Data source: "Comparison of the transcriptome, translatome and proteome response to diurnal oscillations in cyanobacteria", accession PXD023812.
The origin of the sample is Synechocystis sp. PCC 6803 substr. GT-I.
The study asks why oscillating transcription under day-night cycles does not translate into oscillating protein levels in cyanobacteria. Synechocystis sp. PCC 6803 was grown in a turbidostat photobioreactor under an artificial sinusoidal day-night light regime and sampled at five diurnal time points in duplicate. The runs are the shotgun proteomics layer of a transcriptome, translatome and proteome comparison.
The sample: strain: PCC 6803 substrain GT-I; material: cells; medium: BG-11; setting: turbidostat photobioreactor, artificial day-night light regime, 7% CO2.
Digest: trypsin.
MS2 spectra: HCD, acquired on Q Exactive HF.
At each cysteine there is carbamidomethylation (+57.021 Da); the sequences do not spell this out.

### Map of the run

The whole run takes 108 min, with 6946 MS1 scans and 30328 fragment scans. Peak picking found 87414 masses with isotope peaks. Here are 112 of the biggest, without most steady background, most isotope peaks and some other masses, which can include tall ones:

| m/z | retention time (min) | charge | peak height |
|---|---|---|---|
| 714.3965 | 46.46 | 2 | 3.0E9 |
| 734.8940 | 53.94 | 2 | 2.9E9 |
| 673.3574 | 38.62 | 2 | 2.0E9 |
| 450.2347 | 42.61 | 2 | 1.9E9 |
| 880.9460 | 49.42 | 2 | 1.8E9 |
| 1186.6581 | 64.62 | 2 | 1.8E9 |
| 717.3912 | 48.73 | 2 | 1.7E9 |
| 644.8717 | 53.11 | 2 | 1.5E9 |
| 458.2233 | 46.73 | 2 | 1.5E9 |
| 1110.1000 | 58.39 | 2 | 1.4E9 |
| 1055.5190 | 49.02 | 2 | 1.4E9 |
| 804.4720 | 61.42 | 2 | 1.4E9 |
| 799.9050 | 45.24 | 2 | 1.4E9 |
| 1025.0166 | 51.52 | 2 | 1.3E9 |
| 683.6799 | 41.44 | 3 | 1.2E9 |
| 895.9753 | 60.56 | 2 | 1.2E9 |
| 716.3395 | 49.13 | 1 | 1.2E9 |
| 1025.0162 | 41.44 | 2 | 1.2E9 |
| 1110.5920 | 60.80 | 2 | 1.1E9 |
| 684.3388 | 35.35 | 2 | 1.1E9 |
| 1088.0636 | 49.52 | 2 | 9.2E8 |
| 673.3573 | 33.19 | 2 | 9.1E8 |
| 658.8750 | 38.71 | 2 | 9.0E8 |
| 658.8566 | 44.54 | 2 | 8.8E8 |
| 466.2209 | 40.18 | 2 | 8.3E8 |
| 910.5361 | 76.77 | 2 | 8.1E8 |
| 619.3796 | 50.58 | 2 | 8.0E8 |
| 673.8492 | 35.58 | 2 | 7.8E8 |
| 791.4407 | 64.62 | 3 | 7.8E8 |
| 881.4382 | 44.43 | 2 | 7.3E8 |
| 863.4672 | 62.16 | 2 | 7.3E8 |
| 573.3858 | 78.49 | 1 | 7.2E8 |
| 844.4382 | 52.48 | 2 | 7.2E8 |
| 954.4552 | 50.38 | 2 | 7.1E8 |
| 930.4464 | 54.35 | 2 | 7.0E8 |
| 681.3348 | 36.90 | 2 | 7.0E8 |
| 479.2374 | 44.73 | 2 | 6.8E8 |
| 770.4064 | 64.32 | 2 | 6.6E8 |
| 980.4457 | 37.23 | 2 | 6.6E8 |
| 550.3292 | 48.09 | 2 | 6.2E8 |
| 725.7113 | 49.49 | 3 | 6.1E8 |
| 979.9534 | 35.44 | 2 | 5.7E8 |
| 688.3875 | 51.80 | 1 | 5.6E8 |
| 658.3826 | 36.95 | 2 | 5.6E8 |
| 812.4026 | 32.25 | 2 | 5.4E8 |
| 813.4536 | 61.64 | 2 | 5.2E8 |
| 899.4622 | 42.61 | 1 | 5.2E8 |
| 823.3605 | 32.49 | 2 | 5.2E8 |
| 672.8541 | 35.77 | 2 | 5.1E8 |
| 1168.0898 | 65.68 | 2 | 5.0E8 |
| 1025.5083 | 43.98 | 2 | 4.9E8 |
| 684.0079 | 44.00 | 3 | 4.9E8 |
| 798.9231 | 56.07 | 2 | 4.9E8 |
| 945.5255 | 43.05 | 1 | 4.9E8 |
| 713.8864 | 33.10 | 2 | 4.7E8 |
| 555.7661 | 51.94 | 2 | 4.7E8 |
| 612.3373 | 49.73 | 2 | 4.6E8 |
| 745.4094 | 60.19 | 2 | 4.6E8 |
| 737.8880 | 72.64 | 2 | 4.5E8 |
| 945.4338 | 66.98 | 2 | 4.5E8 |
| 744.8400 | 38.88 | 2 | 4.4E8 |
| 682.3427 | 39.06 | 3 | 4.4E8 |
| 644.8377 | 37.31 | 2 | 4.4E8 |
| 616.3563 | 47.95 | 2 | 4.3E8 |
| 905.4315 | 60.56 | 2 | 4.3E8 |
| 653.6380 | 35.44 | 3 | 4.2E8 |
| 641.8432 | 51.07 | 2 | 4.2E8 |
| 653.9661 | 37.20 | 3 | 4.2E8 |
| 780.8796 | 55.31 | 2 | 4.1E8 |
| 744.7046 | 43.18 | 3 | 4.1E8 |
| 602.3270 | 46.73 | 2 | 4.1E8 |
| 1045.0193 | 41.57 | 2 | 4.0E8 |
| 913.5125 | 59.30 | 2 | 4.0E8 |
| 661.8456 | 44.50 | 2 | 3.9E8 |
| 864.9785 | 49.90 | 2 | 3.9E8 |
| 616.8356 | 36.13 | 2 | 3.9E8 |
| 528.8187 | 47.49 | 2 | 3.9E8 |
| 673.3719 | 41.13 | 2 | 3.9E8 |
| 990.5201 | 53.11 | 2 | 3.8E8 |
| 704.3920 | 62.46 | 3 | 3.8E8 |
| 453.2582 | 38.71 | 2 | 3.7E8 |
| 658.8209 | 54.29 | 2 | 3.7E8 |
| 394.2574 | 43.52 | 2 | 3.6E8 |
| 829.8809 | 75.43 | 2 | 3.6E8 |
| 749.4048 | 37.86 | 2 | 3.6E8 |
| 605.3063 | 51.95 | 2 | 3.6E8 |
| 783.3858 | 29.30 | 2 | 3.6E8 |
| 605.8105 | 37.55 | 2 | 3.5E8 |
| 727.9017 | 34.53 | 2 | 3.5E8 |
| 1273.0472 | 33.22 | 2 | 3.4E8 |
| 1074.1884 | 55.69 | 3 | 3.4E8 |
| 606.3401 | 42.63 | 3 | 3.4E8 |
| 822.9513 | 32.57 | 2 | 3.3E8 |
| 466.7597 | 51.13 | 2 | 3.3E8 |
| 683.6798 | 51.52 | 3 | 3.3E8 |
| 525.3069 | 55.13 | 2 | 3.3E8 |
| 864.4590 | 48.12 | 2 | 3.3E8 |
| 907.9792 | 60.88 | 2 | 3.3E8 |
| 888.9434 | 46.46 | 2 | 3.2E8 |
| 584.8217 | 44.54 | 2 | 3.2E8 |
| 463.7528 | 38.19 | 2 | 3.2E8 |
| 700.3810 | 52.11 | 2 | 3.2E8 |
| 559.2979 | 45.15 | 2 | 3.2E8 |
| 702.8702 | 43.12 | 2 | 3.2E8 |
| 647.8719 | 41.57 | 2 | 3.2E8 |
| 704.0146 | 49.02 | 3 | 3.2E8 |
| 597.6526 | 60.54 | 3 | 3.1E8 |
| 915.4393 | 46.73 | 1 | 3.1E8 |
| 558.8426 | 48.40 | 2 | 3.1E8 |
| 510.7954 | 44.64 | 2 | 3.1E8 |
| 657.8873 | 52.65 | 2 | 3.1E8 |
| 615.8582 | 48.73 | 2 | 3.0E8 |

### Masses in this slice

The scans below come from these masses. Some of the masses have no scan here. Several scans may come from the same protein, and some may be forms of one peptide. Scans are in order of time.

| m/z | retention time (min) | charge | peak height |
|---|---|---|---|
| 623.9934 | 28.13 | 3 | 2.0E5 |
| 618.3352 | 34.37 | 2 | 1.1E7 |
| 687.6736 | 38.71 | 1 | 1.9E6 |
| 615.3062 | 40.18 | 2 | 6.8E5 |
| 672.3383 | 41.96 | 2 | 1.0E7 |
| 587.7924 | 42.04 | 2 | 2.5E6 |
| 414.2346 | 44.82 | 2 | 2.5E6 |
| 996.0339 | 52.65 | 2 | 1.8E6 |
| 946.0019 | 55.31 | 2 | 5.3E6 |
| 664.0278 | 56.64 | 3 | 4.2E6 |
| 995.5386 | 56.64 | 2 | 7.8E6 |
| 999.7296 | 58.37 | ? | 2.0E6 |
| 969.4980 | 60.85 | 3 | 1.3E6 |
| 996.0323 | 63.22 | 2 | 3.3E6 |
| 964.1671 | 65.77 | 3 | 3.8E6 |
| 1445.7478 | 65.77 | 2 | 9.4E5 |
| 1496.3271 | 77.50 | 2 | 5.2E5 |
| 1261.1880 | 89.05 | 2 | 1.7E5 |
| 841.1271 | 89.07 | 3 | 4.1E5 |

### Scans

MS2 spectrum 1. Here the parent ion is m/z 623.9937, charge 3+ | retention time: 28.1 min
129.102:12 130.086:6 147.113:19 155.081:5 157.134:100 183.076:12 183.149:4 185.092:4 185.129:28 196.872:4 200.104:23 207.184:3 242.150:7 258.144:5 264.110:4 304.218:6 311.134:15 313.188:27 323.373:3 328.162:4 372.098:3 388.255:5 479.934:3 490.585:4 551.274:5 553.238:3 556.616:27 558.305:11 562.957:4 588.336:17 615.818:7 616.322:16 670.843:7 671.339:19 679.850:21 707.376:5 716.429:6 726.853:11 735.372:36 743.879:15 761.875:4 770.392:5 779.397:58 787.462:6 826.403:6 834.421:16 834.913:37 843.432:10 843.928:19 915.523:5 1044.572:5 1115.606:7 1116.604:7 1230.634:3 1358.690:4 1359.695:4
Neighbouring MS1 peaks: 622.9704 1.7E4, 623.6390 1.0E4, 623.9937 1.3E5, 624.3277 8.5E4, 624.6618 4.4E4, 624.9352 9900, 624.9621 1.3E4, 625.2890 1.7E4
Ion assignments: 147.113 y1, 388.255 y3, 588.336 y5, 716.429 y6, 787.462 y7, 915.523 y8, 1044.572 y9, 1115.606 y10, 558.305 y10^2+, 1230.634 y11, 615.818 y11^2+, 1358.690 y12, 679.850 y12^2+, 743.879 y13^2+, 779.397 y14^2+, 843.432 y15^2+, 185.129 b2, 313.188 b3, 826.403 b8, 129.102 y1-H2O, 130.086 y1-NH3, 258.144 y2-NH3, 670.843 y12-H2O^2+, 671.339 y12-NH3^2+, 735.372 y13-NH3^2+, 770.392 y14-H2O^2+, 834.421 y15-H2O^2+, 834.913 y15-NH3^2+, 157.134 a2, 200.104 internal QA, 242.150 internal IQ, 328.162 internal QAQ, 843.928 y15^2+ isotope, 1116.604 y10 isotope, 1359.695 y12 isotope
Top candidate: AIQAQQDAEQAKAELQK
Match confidence: very strong
From: Slr1612 protein (slr1612, P72890)

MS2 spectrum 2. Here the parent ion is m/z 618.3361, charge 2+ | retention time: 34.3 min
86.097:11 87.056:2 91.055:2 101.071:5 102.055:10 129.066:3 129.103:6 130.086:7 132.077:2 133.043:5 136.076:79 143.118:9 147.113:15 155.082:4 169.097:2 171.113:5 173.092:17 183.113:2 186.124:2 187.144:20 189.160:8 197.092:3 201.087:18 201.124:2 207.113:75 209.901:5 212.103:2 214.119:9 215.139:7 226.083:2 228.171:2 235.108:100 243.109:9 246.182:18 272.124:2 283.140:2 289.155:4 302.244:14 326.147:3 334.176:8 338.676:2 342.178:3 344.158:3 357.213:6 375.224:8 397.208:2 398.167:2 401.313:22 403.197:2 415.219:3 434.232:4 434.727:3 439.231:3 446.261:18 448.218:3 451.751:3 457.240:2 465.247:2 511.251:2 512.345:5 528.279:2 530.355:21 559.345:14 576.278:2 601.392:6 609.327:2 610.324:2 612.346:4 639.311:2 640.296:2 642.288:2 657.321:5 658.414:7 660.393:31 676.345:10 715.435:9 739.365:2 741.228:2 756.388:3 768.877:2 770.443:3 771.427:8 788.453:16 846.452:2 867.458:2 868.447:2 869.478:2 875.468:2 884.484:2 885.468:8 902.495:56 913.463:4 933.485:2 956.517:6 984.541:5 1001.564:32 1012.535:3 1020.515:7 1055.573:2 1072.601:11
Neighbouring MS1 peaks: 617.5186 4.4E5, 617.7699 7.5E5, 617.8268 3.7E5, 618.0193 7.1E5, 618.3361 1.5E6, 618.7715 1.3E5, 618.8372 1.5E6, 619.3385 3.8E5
Ion assignments: 147.113 y1, 246.182 y2, 375.224 y3, 446.261 y4, 559.345 y5, 660.393 y6, 788.453 y7, 902.495 y8, 451.751 y8^2+, 1001.564 y9, 1072.601 y10, 235.108 b2, 334.176 b3, 448.218 b4, 576.278 b5, 129.103 y1-H2O, 130.086 y1-NH3, 228.171 y2-H2O, 357.213 y3-H2O, 770.443 y7-H2O, 771.427 y7-NH3, 884.484 y8-H2O, 885.468 y8-NH3, 984.541 y9-NH3, 1055.573 y10-NH3, 207.113 a2, 609.327 p-H2O^2+, 143.118 internal AV-CO, 171.113 internal AV, 173.092 internal AE-CO, 186.124 internal VN-CO, 187.144 internal TL-CO, 201.087 internal AE, 214.119 internal VN, 215.139 internal TL, 243.109 internal NQ, 326.147 internal NQT-H2O, 342.178 internal VNQ, 344.158 internal NQT, 415.219 internal TLAE, 457.240 internal NQTL, 86.097 immonium L/I, 87.056 immonium N, 101.071 immonium Q, 102.055 immonium E, 136.076 immonium Y
Top candidate: YAVNQTLAEVK
Match confidence: very strong
From: Slr0376 protein (slr0376, Q55590)

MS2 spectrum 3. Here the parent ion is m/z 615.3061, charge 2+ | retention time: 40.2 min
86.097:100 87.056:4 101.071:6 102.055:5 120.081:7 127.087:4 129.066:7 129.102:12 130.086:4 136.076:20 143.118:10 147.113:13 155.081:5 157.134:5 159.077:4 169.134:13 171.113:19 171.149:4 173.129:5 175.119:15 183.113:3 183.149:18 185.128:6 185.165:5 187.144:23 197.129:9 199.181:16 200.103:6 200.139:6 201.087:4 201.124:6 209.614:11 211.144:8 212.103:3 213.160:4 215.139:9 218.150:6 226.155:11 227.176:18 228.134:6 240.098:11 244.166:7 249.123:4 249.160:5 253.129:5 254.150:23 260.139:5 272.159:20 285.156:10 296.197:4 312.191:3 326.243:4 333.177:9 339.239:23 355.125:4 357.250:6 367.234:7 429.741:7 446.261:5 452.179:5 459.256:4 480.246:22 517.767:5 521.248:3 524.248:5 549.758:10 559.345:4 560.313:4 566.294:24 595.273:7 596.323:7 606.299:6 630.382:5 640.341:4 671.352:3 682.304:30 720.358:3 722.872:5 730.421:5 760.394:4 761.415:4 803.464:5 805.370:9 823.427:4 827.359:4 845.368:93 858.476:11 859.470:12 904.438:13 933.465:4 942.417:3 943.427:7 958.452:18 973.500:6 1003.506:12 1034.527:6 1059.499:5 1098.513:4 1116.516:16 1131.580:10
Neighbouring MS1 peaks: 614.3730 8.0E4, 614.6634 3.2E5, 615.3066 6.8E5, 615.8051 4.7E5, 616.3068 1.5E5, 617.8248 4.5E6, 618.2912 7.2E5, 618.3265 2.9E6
Ion assignments: 147.113 y1, 333.177 y3, 480.246 y4, 595.273 y5, 682.304 y6, 845.368 y7, 958.452 y8, 1059.499 y9, 1116.516 y10, 171.113 b2, 272.159 b3, 129.102 y1-H2O, 130.086 y1-NH3, 827.359 y7-H2O, 521.248 y9-H2O^2+, 1098.513 y10-H2O, 549.758 y10-H2O^2+, 254.150 b3-H2O, 367.234 b4-H2O, 143.118 a2, 244.166 a3, 606.299 p-H2O^2+, 159.077 internal GT, 187.144 internal TI-CO, 197.129 internal TI-H2O, 215.139 internal TI, 86.097 immonium L/I, 102.055 immonium E, 120.081 immonium F, 136.076 immonium Y
Top candidate: LGTIYSDFGEK
Match confidence: very strong
From: Sll0499 protein (sll0499, Q55489)
Probably co-isolated: EQDPMAIVEAK/2 at m/z 615.81, with 218.150 y2, 446.261 y4, 559.345 y5, 630.382 y6, 858.476 y8, 973.500 y9

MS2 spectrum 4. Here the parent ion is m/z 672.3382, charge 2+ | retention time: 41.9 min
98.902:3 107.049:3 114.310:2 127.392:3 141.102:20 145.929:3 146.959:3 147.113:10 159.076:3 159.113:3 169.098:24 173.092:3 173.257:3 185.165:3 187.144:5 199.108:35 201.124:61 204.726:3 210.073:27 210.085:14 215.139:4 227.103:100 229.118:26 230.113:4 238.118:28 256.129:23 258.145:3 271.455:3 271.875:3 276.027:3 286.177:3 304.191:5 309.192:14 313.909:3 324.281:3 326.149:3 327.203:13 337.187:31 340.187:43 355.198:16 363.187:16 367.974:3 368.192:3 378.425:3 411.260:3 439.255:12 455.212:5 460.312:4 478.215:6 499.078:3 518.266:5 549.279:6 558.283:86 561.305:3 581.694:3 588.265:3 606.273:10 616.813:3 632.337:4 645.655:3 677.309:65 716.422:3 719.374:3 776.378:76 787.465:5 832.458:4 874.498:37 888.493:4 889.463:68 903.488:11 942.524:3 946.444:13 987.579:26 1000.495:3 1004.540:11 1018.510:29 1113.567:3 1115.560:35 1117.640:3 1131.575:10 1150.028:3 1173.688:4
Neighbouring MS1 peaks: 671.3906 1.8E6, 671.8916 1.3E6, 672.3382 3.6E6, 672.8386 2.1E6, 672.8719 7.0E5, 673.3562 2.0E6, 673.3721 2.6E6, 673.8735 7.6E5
Ion assignments: 147.113 y1, 363.187 y3, 478.215 y4, 606.273 y5, 677.309 y6, 776.378 y7, 889.463 y8, 1018.510 y9, 1115.560 y10, 558.283 y10^2+, 229.118 b2, 455.212 b4, 258.145 y2-H2O, 588.265 y5-H2O, 1000.495 y9-H2O, 549.279 y10-H2O^2+, 201.124 a2, 199.108 internal PE-CO, 227.103 internal PE, 340.187 internal LPE, 439.255 internal PEIV
Top candidate: DLPEIVAQDSEK
Match confidence: very strong
From: Probable thylakoid lumen protein sll0997 (sll0997, P73126)

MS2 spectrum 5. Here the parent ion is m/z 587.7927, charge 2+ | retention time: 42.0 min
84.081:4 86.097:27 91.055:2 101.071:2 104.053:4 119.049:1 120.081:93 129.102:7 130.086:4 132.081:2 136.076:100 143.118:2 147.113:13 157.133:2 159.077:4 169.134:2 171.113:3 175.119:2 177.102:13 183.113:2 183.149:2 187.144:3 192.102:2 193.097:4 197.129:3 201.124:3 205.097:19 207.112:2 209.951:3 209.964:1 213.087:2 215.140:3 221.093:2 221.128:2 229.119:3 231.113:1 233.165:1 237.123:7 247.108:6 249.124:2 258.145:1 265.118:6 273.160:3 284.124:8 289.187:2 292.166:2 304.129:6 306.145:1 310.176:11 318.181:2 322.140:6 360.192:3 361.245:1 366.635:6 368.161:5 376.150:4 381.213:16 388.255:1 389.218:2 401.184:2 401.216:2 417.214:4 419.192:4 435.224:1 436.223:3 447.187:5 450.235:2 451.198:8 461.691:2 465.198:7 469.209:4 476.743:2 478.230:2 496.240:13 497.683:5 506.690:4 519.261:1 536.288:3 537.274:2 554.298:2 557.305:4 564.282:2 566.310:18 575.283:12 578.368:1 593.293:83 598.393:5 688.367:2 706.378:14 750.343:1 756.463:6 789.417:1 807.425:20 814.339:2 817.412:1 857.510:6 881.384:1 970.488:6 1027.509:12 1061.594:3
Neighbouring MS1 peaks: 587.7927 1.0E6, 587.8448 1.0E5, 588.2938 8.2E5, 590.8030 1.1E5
Ion assignments: 147.113 y1, 310.176 y2, 381.213 y3, 496.240 y4, 593.293 y5, 706.378 y6, 807.425 y7, 970.488 y8, 1027.509 y9, 205.097 b2, 368.161 b3, 469.209 b4, 129.102 y1-H2O, 130.086 y1-NH3, 292.166 y2-H2O, 478.230 y4-H2O, 789.417 y7-H2O, 476.743 y8-H2O^2+, 451.198 b4-H2O, 564.282 b5-H2O, 177.102 a2, 187.144 internal TL-CO, 193.097 internal GY-CO, 197.129 internal TL-H2O, 213.087 internal PN[Deamidated], 215.140 internal TL, 221.093 internal GY, 237.123 internal YT-CO, 247.108 internal YT-H2O, 265.118 internal YT, 284.124 internal PN[Deamidated]A, 304.129 internal GYT-H2O, 322.140 internal GYT, 435.224 internal GYTL, 447.187 internal PN[Deamidated]AY, 84.081 immonium K-NH3, 86.097 immonium L/I, 120.081 immonium F, 136.076 immonium Y
Top candidate: FGYTLPN[Deamidated]AYK
Match confidence: very strong
From: Thylakoid membrane protein slr1949 (slr1949, P74511)

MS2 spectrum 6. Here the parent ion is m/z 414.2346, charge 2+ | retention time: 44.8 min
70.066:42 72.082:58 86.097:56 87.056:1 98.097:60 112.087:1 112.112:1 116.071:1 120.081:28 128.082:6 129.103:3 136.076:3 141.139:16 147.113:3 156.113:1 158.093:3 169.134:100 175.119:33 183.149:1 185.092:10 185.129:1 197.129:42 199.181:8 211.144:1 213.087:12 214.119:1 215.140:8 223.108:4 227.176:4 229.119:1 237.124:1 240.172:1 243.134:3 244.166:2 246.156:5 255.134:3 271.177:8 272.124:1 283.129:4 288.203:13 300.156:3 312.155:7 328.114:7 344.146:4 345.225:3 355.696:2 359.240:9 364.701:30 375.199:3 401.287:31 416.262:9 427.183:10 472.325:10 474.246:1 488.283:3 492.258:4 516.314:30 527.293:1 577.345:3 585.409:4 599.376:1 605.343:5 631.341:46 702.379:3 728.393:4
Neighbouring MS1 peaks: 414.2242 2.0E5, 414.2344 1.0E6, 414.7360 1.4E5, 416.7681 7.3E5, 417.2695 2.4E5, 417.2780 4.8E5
Ion assignments: 175.119 y1, 288.203 y2, 401.287 y3, 516.314 y4, 631.341 y5, 702.379 y6, 197.129 b2, 312.155 b3, 427.183 b4, 158.093 y1-NH3, 271.177 y2-NH3, 98.097 a1, 169.134 a2, 199.181 internal IL-CO, 227.176 internal IL, 229.119 internal DI, 344.146 internal DDI, 72.082 immonium V, 86.097 immonium L/I, 112.087 immonium R-NH3
Top candidate: [Delta:H(2)C(2)]-VADDILR
Match confidence: moderate
From: Cell division protein FtsZ (ftsZ, P73456), if the peptide is right

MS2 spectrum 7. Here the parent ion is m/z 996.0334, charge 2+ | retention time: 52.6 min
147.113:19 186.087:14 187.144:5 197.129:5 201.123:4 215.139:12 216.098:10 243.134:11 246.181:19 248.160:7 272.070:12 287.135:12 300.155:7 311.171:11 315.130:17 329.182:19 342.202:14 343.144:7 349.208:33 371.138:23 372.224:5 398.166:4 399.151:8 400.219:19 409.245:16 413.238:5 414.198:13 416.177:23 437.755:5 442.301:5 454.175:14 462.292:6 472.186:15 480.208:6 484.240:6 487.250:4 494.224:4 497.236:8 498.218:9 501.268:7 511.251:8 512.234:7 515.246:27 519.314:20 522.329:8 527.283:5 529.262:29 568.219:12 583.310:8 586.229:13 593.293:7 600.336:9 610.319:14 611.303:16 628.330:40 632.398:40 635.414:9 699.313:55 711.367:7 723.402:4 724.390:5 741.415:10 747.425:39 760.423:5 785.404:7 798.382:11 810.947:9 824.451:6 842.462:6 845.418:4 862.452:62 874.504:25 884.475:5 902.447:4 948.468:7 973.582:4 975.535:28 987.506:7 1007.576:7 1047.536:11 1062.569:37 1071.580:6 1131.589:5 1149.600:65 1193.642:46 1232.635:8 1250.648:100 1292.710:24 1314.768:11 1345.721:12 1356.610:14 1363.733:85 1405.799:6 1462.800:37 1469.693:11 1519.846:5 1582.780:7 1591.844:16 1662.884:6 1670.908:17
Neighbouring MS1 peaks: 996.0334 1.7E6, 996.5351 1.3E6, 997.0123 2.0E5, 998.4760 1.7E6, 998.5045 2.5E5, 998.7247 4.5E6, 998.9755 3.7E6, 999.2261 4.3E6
Ion assignments: 147.113 y1, 248.160 y2, 349.208 y3, 462.292 y4, 519.314 y5, 632.398 y6, 747.425 y7, 862.452 y8, 975.535 y9, 1062.569 y10, 1149.600 y11, 1250.648 y12, 1363.733 y13, 1462.800 y14, 1591.844 y15, 1662.884 y16, 215.139 b2, 329.182 b3, 400.219 b4, 529.262 b5, 628.330 b6, 741.415 b7, 842.462 b8, 845.418 y8-NH3, 1131.589 y11-H2O, 1232.635 y12-H2O, 1345.721 y13-H2O, 197.129 b2-H2O, 311.171 b3-H2O, 511.251 b5-H2O, 512.234 b5-NH3, 610.319 b6-H2O, 611.303 b6-NH3, 723.402 b7-H2O, 724.390 b7-NH3, 824.451 b8-H2O, 187.144 a2, 372.224 a4, 501.268 a5, 600.336 a6, 186.087 internal NA, 201.123 internal SL, 216.098 internal TN, 287.135 internal TNA, 300.155 internal AEV, 315.130 internal NAE, 342.202 internal EVL, 413.238 internal AEVL, 414.198 internal NAEV, 416.177 internal TNAE
Top candidate: ITNAEVLTSSLN[Deamidated]DLGITTK
Match confidence: very strong
From: Slr0376 protein (slr0376, Q55590)

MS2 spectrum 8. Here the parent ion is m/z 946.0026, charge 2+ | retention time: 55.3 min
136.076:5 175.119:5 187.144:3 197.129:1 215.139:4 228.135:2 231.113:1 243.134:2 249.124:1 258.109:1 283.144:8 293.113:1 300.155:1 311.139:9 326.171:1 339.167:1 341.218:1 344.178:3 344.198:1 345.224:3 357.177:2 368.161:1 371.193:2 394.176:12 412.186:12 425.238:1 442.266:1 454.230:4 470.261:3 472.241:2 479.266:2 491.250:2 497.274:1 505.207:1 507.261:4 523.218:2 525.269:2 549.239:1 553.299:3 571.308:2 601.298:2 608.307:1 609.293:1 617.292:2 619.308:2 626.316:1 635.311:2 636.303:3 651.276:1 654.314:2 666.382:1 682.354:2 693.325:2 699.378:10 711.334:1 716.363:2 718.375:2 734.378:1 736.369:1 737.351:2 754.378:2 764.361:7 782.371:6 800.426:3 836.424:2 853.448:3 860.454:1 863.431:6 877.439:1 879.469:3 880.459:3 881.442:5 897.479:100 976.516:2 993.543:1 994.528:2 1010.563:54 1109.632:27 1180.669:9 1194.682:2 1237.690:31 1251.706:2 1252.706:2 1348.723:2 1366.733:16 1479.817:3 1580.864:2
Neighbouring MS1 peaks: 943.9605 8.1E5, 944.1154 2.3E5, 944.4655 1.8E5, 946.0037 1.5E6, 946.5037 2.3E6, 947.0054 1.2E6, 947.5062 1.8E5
Ion assignments: 175.119 y1, 345.224 y3, 699.378 y6, 800.426 y7, 897.479 y8, 1010.563 y9, 1109.632 y10, 1180.669 y11, 1237.690 y12, 1366.733 y13, 1479.817 y14, 1580.864 y15, 311.139 b2, 412.186 b3, 525.269 b4, 654.314 b5, 711.334 b6, 782.371 b7, 881.442 b8, 994.528 b9, 682.354 y6-NH3, 879.469 y8-H2O, 880.459 y8-NH3, 993.543 y9-NH3, 497.274 y9-NH3^2+, 1348.723 y13-H2O, 394.176 b3-H2O, 507.261 b4-H2O, 636.303 b5-H2O, 693.325 b6-H2O, 764.361 b7-H2O, 863.431 b8-H2O, 976.516 b9-H2O, 283.144 a2, 626.316 a5, 754.378 a7, 853.448 a8, 187.144 internal TL-CO, 197.129 internal TL-H2O, 215.139 internal TL, 228.135 internal GAV, 231.113 internal FT-H2O, 243.134 internal LE, 249.124 internal FT, 258.109 internal QE, 300.155 internal LEG, 341.218 internal GAVL, 357.177 internal EGAV, 371.193 internal LEGA, 491.250 internal FTLE, 136.076 immonium Y
Top candidate: YFTLEGAVLPTPQEAVR
Match confidence: very strong
From: Slr1612 protein (slr1612, P72890)

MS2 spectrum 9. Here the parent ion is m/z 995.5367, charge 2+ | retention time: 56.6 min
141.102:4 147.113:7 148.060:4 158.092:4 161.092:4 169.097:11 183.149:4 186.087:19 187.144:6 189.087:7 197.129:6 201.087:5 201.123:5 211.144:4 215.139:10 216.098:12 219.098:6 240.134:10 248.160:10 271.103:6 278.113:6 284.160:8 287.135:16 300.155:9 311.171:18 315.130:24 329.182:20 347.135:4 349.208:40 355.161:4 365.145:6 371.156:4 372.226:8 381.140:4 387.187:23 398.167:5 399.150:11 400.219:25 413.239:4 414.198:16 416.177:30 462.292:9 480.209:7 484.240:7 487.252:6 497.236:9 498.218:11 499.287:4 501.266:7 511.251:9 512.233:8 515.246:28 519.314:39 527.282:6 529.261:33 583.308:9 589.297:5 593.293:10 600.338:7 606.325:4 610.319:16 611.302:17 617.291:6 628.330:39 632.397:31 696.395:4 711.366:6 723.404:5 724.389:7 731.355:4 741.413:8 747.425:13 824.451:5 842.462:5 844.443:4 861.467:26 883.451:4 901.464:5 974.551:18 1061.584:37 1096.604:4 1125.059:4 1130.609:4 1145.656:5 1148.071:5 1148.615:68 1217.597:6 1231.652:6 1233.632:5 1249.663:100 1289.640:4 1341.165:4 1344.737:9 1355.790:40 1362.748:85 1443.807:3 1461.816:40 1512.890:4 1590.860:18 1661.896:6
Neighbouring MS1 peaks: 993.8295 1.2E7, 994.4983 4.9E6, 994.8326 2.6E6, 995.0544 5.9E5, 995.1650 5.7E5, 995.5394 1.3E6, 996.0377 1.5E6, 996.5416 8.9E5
Compared with scan 7, this peptide measures about 0.99 Da lighter. The peaks in common include that scan's b8, y1, y2, y3, y4, y5, y6 and y7. Shifted by that mass: scan 7's y8 to 861.467, y9 to 974.551, y10 to 1061.584, y11 to 1148.615, y12 to 1249.663.
Ion assignments: 147.113 y1, 248.160 y2, 349.208 y3, 462.292 y4, 519.314 y5, 632.397 y6, 747.425 y7, 861.467 y8, 974.551 y9, 1061.584 y10, 1148.615 y11, 1249.663 y12, 1362.748 y13, 1461.816 y14, 1590.860 y15, 1661.896 y16, 215.139 b2, 329.182 b3, 400.219 b4, 529.261 b5, 628.330 b6, 741.413 b7, 842.462 b8, 844.443 y8-NH3, 1130.609 y11-H2O, 1231.652 y12-H2O, 1344.737 y13-H2O, 1443.807 y14-H2O, 197.129 b2-H2O, 311.171 b3-H2O, 511.251 b5-H2O, 512.233 b5-NH3, 610.319 b6-H2O, 611.302 b6-NH3, 723.404 b7-H2O, 724.389 b7-NH3, 824.451 b8-H2O, 187.144 a2, 372.226 a4, 501.266 a5, 600.338 a6, 158.092 internal NA-CO, 161.092 internal TS-CO, 186.087 internal NA, 189.087 internal TS, 201.087 internal AE, 201.123 internal SL, 216.098 internal TN, 287.135 internal TNA, 300.155 internal AEV, 315.130 internal NAE, 413.239 internal AEVL, 414.198 internal NAEV, 416.177 internal TNAE
Top candidate: ITNAEVLTSSLNDLGITTK
Match confidence: very strong
From: Slr0376 protein (slr0376, Q55590)

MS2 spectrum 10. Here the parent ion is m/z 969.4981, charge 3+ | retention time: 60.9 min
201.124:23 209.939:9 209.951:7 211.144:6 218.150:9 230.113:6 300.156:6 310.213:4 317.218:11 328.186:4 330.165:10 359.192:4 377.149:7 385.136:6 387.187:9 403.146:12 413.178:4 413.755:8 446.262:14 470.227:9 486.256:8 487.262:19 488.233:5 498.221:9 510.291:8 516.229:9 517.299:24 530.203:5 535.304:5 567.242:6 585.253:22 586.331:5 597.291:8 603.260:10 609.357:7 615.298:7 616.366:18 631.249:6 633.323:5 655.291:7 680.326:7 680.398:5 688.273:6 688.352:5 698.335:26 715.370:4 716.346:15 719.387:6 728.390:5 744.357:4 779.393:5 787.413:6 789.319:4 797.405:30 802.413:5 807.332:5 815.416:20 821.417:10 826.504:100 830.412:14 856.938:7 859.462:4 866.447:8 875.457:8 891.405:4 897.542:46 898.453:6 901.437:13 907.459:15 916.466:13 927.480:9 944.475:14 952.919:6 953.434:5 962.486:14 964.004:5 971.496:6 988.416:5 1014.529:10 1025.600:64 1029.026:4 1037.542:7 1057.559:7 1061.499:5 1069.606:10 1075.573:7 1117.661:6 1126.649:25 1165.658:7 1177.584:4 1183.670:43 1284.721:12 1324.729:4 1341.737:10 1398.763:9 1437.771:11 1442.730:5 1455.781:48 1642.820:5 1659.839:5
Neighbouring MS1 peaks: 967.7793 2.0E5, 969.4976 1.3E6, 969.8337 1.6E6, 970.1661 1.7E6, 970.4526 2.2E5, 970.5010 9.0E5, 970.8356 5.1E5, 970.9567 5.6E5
Ion assignments: 218.150 y2, 317.218 y3, 446.262 y4, 517.299 y5, 616.366 y6, 826.504 y8, 413.755 y8^2+, 897.542 y9, 1025.600 y11, 1126.649 y12, 1183.670 y13, 1284.721 y14, 1341.737 y15, 1398.763 y16, 1455.781 y17, 728.390 y17^2+, 1659.839 y19, 916.466 y21^2+, 201.124 b2, 330.165 b3, 387.187 b4, 488.233 b5, 603.260 b6, 716.346 b7, 815.416 b8, 962.486 b9, 1075.573 b10, 1165.658 y13-H2O, 1437.771 y17-H2O, 719.387 y17-H2O^2+, 1642.820 y19-NH3, 821.417 y19-H2O^2+, 856.938 y20-H2O^2+, 907.459 y21-H2O^2+, 964.004 y22-H2O^2+, 1037.542 y23-H2O^2+, 470.227 b5-H2O, 585.253 b6-H2O, 698.335 b7-H2O, 797.405 b8-H2O, 944.475 b9-H2O, 1057.559 b10-H2O, 359.192 a4, 688.352 a7, 211.144 internal PI, 230.113 internal TAG, 300.156 internal LEG, 310.213 internal PIV, 328.186 internal DLV, 377.149 internal TAGM[Oxidation], 403.146 internal EGTD, 510.291 internal PIVAE, 609.357 internal PIVAEV
Top candidate: SLEGTDLVFITAGM[Oxidation]GGGTGTGAAPIVAEVAK
Match confidence: very strong
From: Cell division protein FtsZ (ftsZ, P73456)

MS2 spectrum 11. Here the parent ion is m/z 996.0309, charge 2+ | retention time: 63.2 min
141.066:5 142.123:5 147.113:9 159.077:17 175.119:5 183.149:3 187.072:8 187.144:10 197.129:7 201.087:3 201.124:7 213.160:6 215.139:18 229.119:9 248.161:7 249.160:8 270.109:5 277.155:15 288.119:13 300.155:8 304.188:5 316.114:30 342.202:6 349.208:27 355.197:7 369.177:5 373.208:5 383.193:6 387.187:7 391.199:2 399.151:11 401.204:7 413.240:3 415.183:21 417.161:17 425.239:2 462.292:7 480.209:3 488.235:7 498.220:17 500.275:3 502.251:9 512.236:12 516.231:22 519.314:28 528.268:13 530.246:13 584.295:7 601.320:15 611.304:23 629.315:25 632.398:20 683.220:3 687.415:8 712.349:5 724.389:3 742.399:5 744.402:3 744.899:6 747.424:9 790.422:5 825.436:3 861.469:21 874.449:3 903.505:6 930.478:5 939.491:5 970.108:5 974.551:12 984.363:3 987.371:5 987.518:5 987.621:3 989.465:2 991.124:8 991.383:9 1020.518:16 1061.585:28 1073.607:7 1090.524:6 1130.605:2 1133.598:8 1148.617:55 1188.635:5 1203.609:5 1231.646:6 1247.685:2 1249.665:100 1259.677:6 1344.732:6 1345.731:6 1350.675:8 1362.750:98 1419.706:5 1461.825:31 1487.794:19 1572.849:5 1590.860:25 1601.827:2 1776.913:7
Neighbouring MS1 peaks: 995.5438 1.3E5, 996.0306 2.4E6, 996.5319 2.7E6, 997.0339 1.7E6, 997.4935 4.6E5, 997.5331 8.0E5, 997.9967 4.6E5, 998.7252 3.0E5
The same precursor as scan 7, but 11 min later. A modification may sit on another residue here, which would move the fragments between the two sites. The peaks in common include scan 7's b2, y1, y2, y3, y4, y5, y6 and y7.
Ion assignments: 147.113 y1, 248.161 y2, 349.208 y3, 462.292 y4, 519.314 y5, 632.398 y6, 747.424 y7, 861.469 y8, 974.551 y9, 1061.585 y10, 1148.617 y11, 1249.665 y12, 1362.750 y13, 1461.825 y14, 1590.860 y15, 1776.913 y17, 939.491 y18^2+, 215.139 b2, 401.204 b4, 530.246 b5, 629.315 b6, 742.399 b7, 930.478 b9, 1130.605 b11, 1231.646 y12-H2O, 1344.732 y13-H2O, 1345.731 y13-NH3, 1572.849 y15-H2O, 197.129 b2-H2O, 383.193 b4-H2O, 512.236 b5-H2O, 611.304 b6-H2O, 724.389 b7-H2O, 825.436 b8-H2O, 187.144 a2, 373.208 a4, 502.251 a5, 601.320 a6, 987.518 p-NH3^2+, 159.077 internal N[Deamidated]A-CO, 187.072 internal N[Deamidated]A, 201.087 internal AE, 201.124 internal SL, 213.160 internal VL, 229.119 internal EV, 270.109 internal TN[Deamidated]A-H2O, 288.119 internal TN[Deamidated]A, 300.155 internal AEV, 316.114 internal N[Deamidated]AE, 342.202 internal EVL, 413.240 internal AEVL, 415.183 internal N[Deamidated]AEV, 417.161 internal TN[Deamidated]AE
Top candidate: ITN[Deamidated]AEVLTSSLNDLGITTK
Match confidence: very strong
From: Slr0376 protein (slr0376, Q55590)

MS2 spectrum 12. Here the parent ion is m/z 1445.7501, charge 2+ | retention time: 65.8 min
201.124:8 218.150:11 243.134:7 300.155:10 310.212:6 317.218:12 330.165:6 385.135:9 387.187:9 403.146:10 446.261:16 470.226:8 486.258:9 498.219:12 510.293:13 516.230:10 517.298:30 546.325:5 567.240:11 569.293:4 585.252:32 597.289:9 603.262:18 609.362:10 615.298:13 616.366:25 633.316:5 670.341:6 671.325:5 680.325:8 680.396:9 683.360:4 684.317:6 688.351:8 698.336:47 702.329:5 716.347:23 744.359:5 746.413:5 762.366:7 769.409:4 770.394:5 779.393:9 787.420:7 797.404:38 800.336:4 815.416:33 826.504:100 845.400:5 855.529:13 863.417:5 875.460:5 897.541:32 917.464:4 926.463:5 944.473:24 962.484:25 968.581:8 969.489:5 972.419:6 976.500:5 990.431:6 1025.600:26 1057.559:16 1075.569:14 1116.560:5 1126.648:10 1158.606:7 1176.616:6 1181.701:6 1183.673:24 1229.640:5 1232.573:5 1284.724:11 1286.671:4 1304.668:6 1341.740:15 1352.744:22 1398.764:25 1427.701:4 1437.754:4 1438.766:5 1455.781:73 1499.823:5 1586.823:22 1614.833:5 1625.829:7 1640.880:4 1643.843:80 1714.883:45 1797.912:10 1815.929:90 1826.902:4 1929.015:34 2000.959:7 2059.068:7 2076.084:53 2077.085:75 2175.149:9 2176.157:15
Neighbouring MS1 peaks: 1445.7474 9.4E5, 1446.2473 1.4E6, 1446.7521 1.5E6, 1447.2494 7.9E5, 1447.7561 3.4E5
Relative to scan 10, this peptide measures about 15.99 Da lighter. Shared peaks include that scan's y9, y11, y12, y13, y14, y15, y16 and y17. Shifted by that mass: that scan's y19 to 1643.843.
Ion assignments: 218.150 y2, 317.218 y3, 446.261 y4, 517.298 y5, 616.366 y6, 826.504 y8, 897.541 y9, 968.581 y10, 1025.600 y11, 1126.648 y12, 1183.673 y13, 1284.724 y14, 1341.740 y15, 1398.764 y16, 1455.781 y17, 1586.823 y18, 1643.843 y19, 1714.883 y20, 1815.929 y21, 1929.015 y22, 2076.084 y23, 2175.149 y24, 201.124 b2, 330.165 b3, 387.187 b4, 603.262 b6, 716.347 b7, 815.416 b8, 962.484 b9, 1075.569 b10, 1176.616 b11, 1304.668 b13, 1438.766 y17-NH3, 1625.829 y19-H2O, 1797.912 y21-H2O, 2059.068 y23-NH3, 470.226 b5-H2O, 585.252 b6-H2O, 698.336 b7-H2O, 797.404 b8-H2O, 944.473 b9-H2O, 1057.559 b10-H2O, 1158.606 b11-H2O, 1229.640 b12-H2O, 1286.671 b13-H2O, 688.351 a7, 787.420 a8, 243.134 internal LE, 300.155 internal LEG, 310.212 internal PIV, 403.146 internal EGTD, 510.293 internal PIVAE, 609.362 internal PIVAEV, 2077.085 y23 isotope, 2176.157 y24 isotope
Top candidate: SLEGTDLVFITAGMGGGTGTGAAPIVAEVAK
Match confidence: very strong
From: Cell division protein FtsZ (ftsZ, P73456)

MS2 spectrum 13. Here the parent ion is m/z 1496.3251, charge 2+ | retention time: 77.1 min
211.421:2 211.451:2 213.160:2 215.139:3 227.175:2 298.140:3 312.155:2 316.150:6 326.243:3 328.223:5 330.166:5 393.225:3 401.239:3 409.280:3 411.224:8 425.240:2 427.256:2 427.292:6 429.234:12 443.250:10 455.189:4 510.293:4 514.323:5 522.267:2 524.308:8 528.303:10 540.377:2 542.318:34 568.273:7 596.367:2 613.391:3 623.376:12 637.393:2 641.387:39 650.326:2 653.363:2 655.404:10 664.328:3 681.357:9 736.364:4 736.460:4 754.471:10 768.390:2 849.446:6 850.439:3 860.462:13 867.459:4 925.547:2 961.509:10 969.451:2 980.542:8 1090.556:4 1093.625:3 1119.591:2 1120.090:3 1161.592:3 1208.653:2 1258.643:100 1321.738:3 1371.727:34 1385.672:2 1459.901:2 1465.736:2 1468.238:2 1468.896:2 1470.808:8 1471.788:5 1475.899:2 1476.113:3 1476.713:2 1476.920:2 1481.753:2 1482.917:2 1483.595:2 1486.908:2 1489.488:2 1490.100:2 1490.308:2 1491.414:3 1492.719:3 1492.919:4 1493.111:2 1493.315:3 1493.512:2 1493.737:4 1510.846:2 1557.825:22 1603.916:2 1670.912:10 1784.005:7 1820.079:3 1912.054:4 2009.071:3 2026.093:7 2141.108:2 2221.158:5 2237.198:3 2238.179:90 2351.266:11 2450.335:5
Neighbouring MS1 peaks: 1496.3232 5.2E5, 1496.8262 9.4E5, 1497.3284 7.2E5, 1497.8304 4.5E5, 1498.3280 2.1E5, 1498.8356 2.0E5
Ion assignments: 393.225 y3, 522.267 y4, 650.326 y5, 860.462 y7, 961.509 y8, 1090.556 y9, 1161.592 y10, 1258.643 y11, 1371.727 y12, 1470.808 y13, 1557.825 y14, 1670.912 y15, 1784.005 y16, 1912.054 y17, 2026.093 y18, 2141.108 y19, 2238.179 y20, 1119.591 y20^2+, 2351.266 y21, 2450.335 y22, 316.150 b3, 429.234 b4, 542.318 b5, 641.387 b6, 754.471 b7, 1208.653 b11, 1321.738 b12, 2009.071 y18-NH3, 2221.158 y20-NH3, 298.140 b3-H2O, 411.224 b4-H2O, 524.308 b5-H2O, 623.376 b6-H2O, 736.460 b7-H2O, 401.239 a4, 514.323 a5, 613.391 a6, 213.160 internal IV, 215.139 internal TL, 227.175 internal LI, 312.155 internal DTL-H2O, 326.243 internal LIV, 328.223 internal TLI, 330.166 internal DTL, 425.240 internal VIPN[Deamidated], 427.292 internal TLIV, 443.250 internal DTLI, 455.189 internal PN[Deamidated]NQ, 568.273 internal PN[Deamidated]NQL, 681.357 internal PN[Deamidated]NQLL, 1120.090 y20^2+ isotope
Top candidate: VDTLIVIPN[Deamidated]NQLLSVIPAETPLQEAFR
Match confidence: strong
From: Cell division protein FtsZ (ftsZ, P73456)

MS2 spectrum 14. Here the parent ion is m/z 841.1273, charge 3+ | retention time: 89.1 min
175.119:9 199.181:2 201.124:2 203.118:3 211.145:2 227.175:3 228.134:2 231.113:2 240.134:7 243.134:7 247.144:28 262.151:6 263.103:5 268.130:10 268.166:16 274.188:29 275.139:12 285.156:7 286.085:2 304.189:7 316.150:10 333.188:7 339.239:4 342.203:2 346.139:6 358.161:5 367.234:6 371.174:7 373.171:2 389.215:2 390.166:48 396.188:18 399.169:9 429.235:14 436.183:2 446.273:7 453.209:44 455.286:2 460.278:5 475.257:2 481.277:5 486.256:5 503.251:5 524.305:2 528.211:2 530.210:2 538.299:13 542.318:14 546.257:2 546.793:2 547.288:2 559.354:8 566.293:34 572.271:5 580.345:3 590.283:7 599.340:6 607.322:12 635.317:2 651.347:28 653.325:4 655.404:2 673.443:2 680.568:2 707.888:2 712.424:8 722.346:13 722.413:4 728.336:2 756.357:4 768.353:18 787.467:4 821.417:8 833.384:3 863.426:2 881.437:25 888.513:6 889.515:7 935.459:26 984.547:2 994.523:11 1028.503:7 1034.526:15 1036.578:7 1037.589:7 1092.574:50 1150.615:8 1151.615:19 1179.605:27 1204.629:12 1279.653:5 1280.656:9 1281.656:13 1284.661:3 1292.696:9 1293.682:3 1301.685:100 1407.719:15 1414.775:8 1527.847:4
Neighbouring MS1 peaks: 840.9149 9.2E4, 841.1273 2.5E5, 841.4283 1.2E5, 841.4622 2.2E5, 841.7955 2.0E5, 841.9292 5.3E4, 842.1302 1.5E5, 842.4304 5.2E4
Ion assignments: 175.119 y1, 274.188 y2, 389.215 y3, 607.322 y5, 722.346 y6, 821.417 y7, 935.459 y8, 1034.526 y9, 1204.629 y11, 1301.685 y12, 651.347 y12^2+, 1414.775 y13, 707.888 y13^2+, 1527.847 y14, 268.130 b3, 396.188 b4, 453.209 b5, 566.293 b6, 653.325 b7, 768.353 b8, 881.437 b9, 994.523 b10, 1284.661 y12-NH3, 436.183 b5-NH3, 635.317 b7-H2O, 863.426 b9-H2O, 240.134 a3, 538.299 a6, 199.181 internal II-CO, 201.124 internal IS, 211.145 internal IP, 227.175 internal II, 228.134 internal VQ, 263.103 internal DF, 268.166 internal IPG, 285.156 internal GVQ, 316.150 internal ISD, 342.203 internal DII, 367.234 internal PGLV, 373.171 internal GISD, 429.235 internal ISDI, 455.286 internal DIII, 481.277 internal PGLVN, 580.345 internal PGLVNV
Top candidate: [Gln->pyro-Glu]-QGVQGISDIIIIPGLVNVDFADVR
Match confidence: very strong
From: Cell division protein FtsZ (ftsZ, P73456)

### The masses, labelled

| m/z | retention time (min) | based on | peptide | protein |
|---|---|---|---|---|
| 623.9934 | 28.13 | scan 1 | AIQAQQDAEQAKAELQK | Slr1612 protein (P72890) |
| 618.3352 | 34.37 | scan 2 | YAVNQTLAEVK | Slr0376 protein (Q55590) |
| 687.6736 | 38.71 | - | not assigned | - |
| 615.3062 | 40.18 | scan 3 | LGTIYSDFGEK | Sll0499 protein (Q55489) |
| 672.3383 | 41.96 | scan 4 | DLPEIVAQDSEK | sll0997 |
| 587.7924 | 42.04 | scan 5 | FGYTLPN[Deamidated]AYK | slr1949 |
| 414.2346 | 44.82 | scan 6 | [Delta:H(2)C(2)]-VADDILR (uncertain) | ftsZ, if the peptide is right |
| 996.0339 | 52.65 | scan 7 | ITNAEVLTSSLN[Deamidated]DLGITTK | Slr0376 protein (Q55590) |
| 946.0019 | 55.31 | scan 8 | YFTLEGAVLPTPQEAVR | Slr1612 protein (P72890) |
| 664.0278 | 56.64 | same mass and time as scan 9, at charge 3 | ITNAEVLTSSLNDLGITTK | Slr0376 protein (Q55590) |
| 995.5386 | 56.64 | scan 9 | ITNAEVLTSSLNDLGITTK | Slr0376 protein (Q55590) |
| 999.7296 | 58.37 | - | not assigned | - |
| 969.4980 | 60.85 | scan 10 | SLEGTDLVFITAGM[Oxidation]GGGTGTGAAPIVAEVAK | ftsZ |
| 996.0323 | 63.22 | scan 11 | ITN[Deamidated]AEVLTSSLNDLGITTK | Slr0376 protein (Q55590) |
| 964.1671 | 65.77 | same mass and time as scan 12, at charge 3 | SLEGTDLVFITAGMGGGTGTGAAPIVAEVAK | ftsZ |
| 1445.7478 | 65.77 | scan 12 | SLEGTDLVFITAGMGGGTGTGAAPIVAEVAK | ftsZ |
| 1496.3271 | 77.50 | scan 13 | VDTLIVIPN[Deamidated]NQLLSVIPAETPLQEAFR | ftsZ |
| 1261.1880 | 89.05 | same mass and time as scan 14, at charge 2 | [Gln->pyro-Glu]-QGVQGISDIIIIPGLVNVDFADVR | ftsZ |
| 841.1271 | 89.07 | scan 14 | [Gln->pyro-Glu]-QGVQGISDIIIIPGLVNVDFADVR | ftsZ |

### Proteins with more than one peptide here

- Scans 1 and 8: 2 peptides of Slr1612 protein (slr1612, P72890). These scans cover residues 182-198 and 257-273 of its 286 residues.
- Scans 2, 7, 9 and 11: 2 peptides of Slr0376 protein (slr0376, Q55590). These scans cover residues 11-29 and 92-102 of its 116 residues.
- Scans 10, 12, 13 and 14: 3 peptides of Cell division protein FtsZ (ftsZ, P73456). These scans cover residues 147-177, 213-239 and 247-270 of its 430 residues. Scan 6 may belong here too.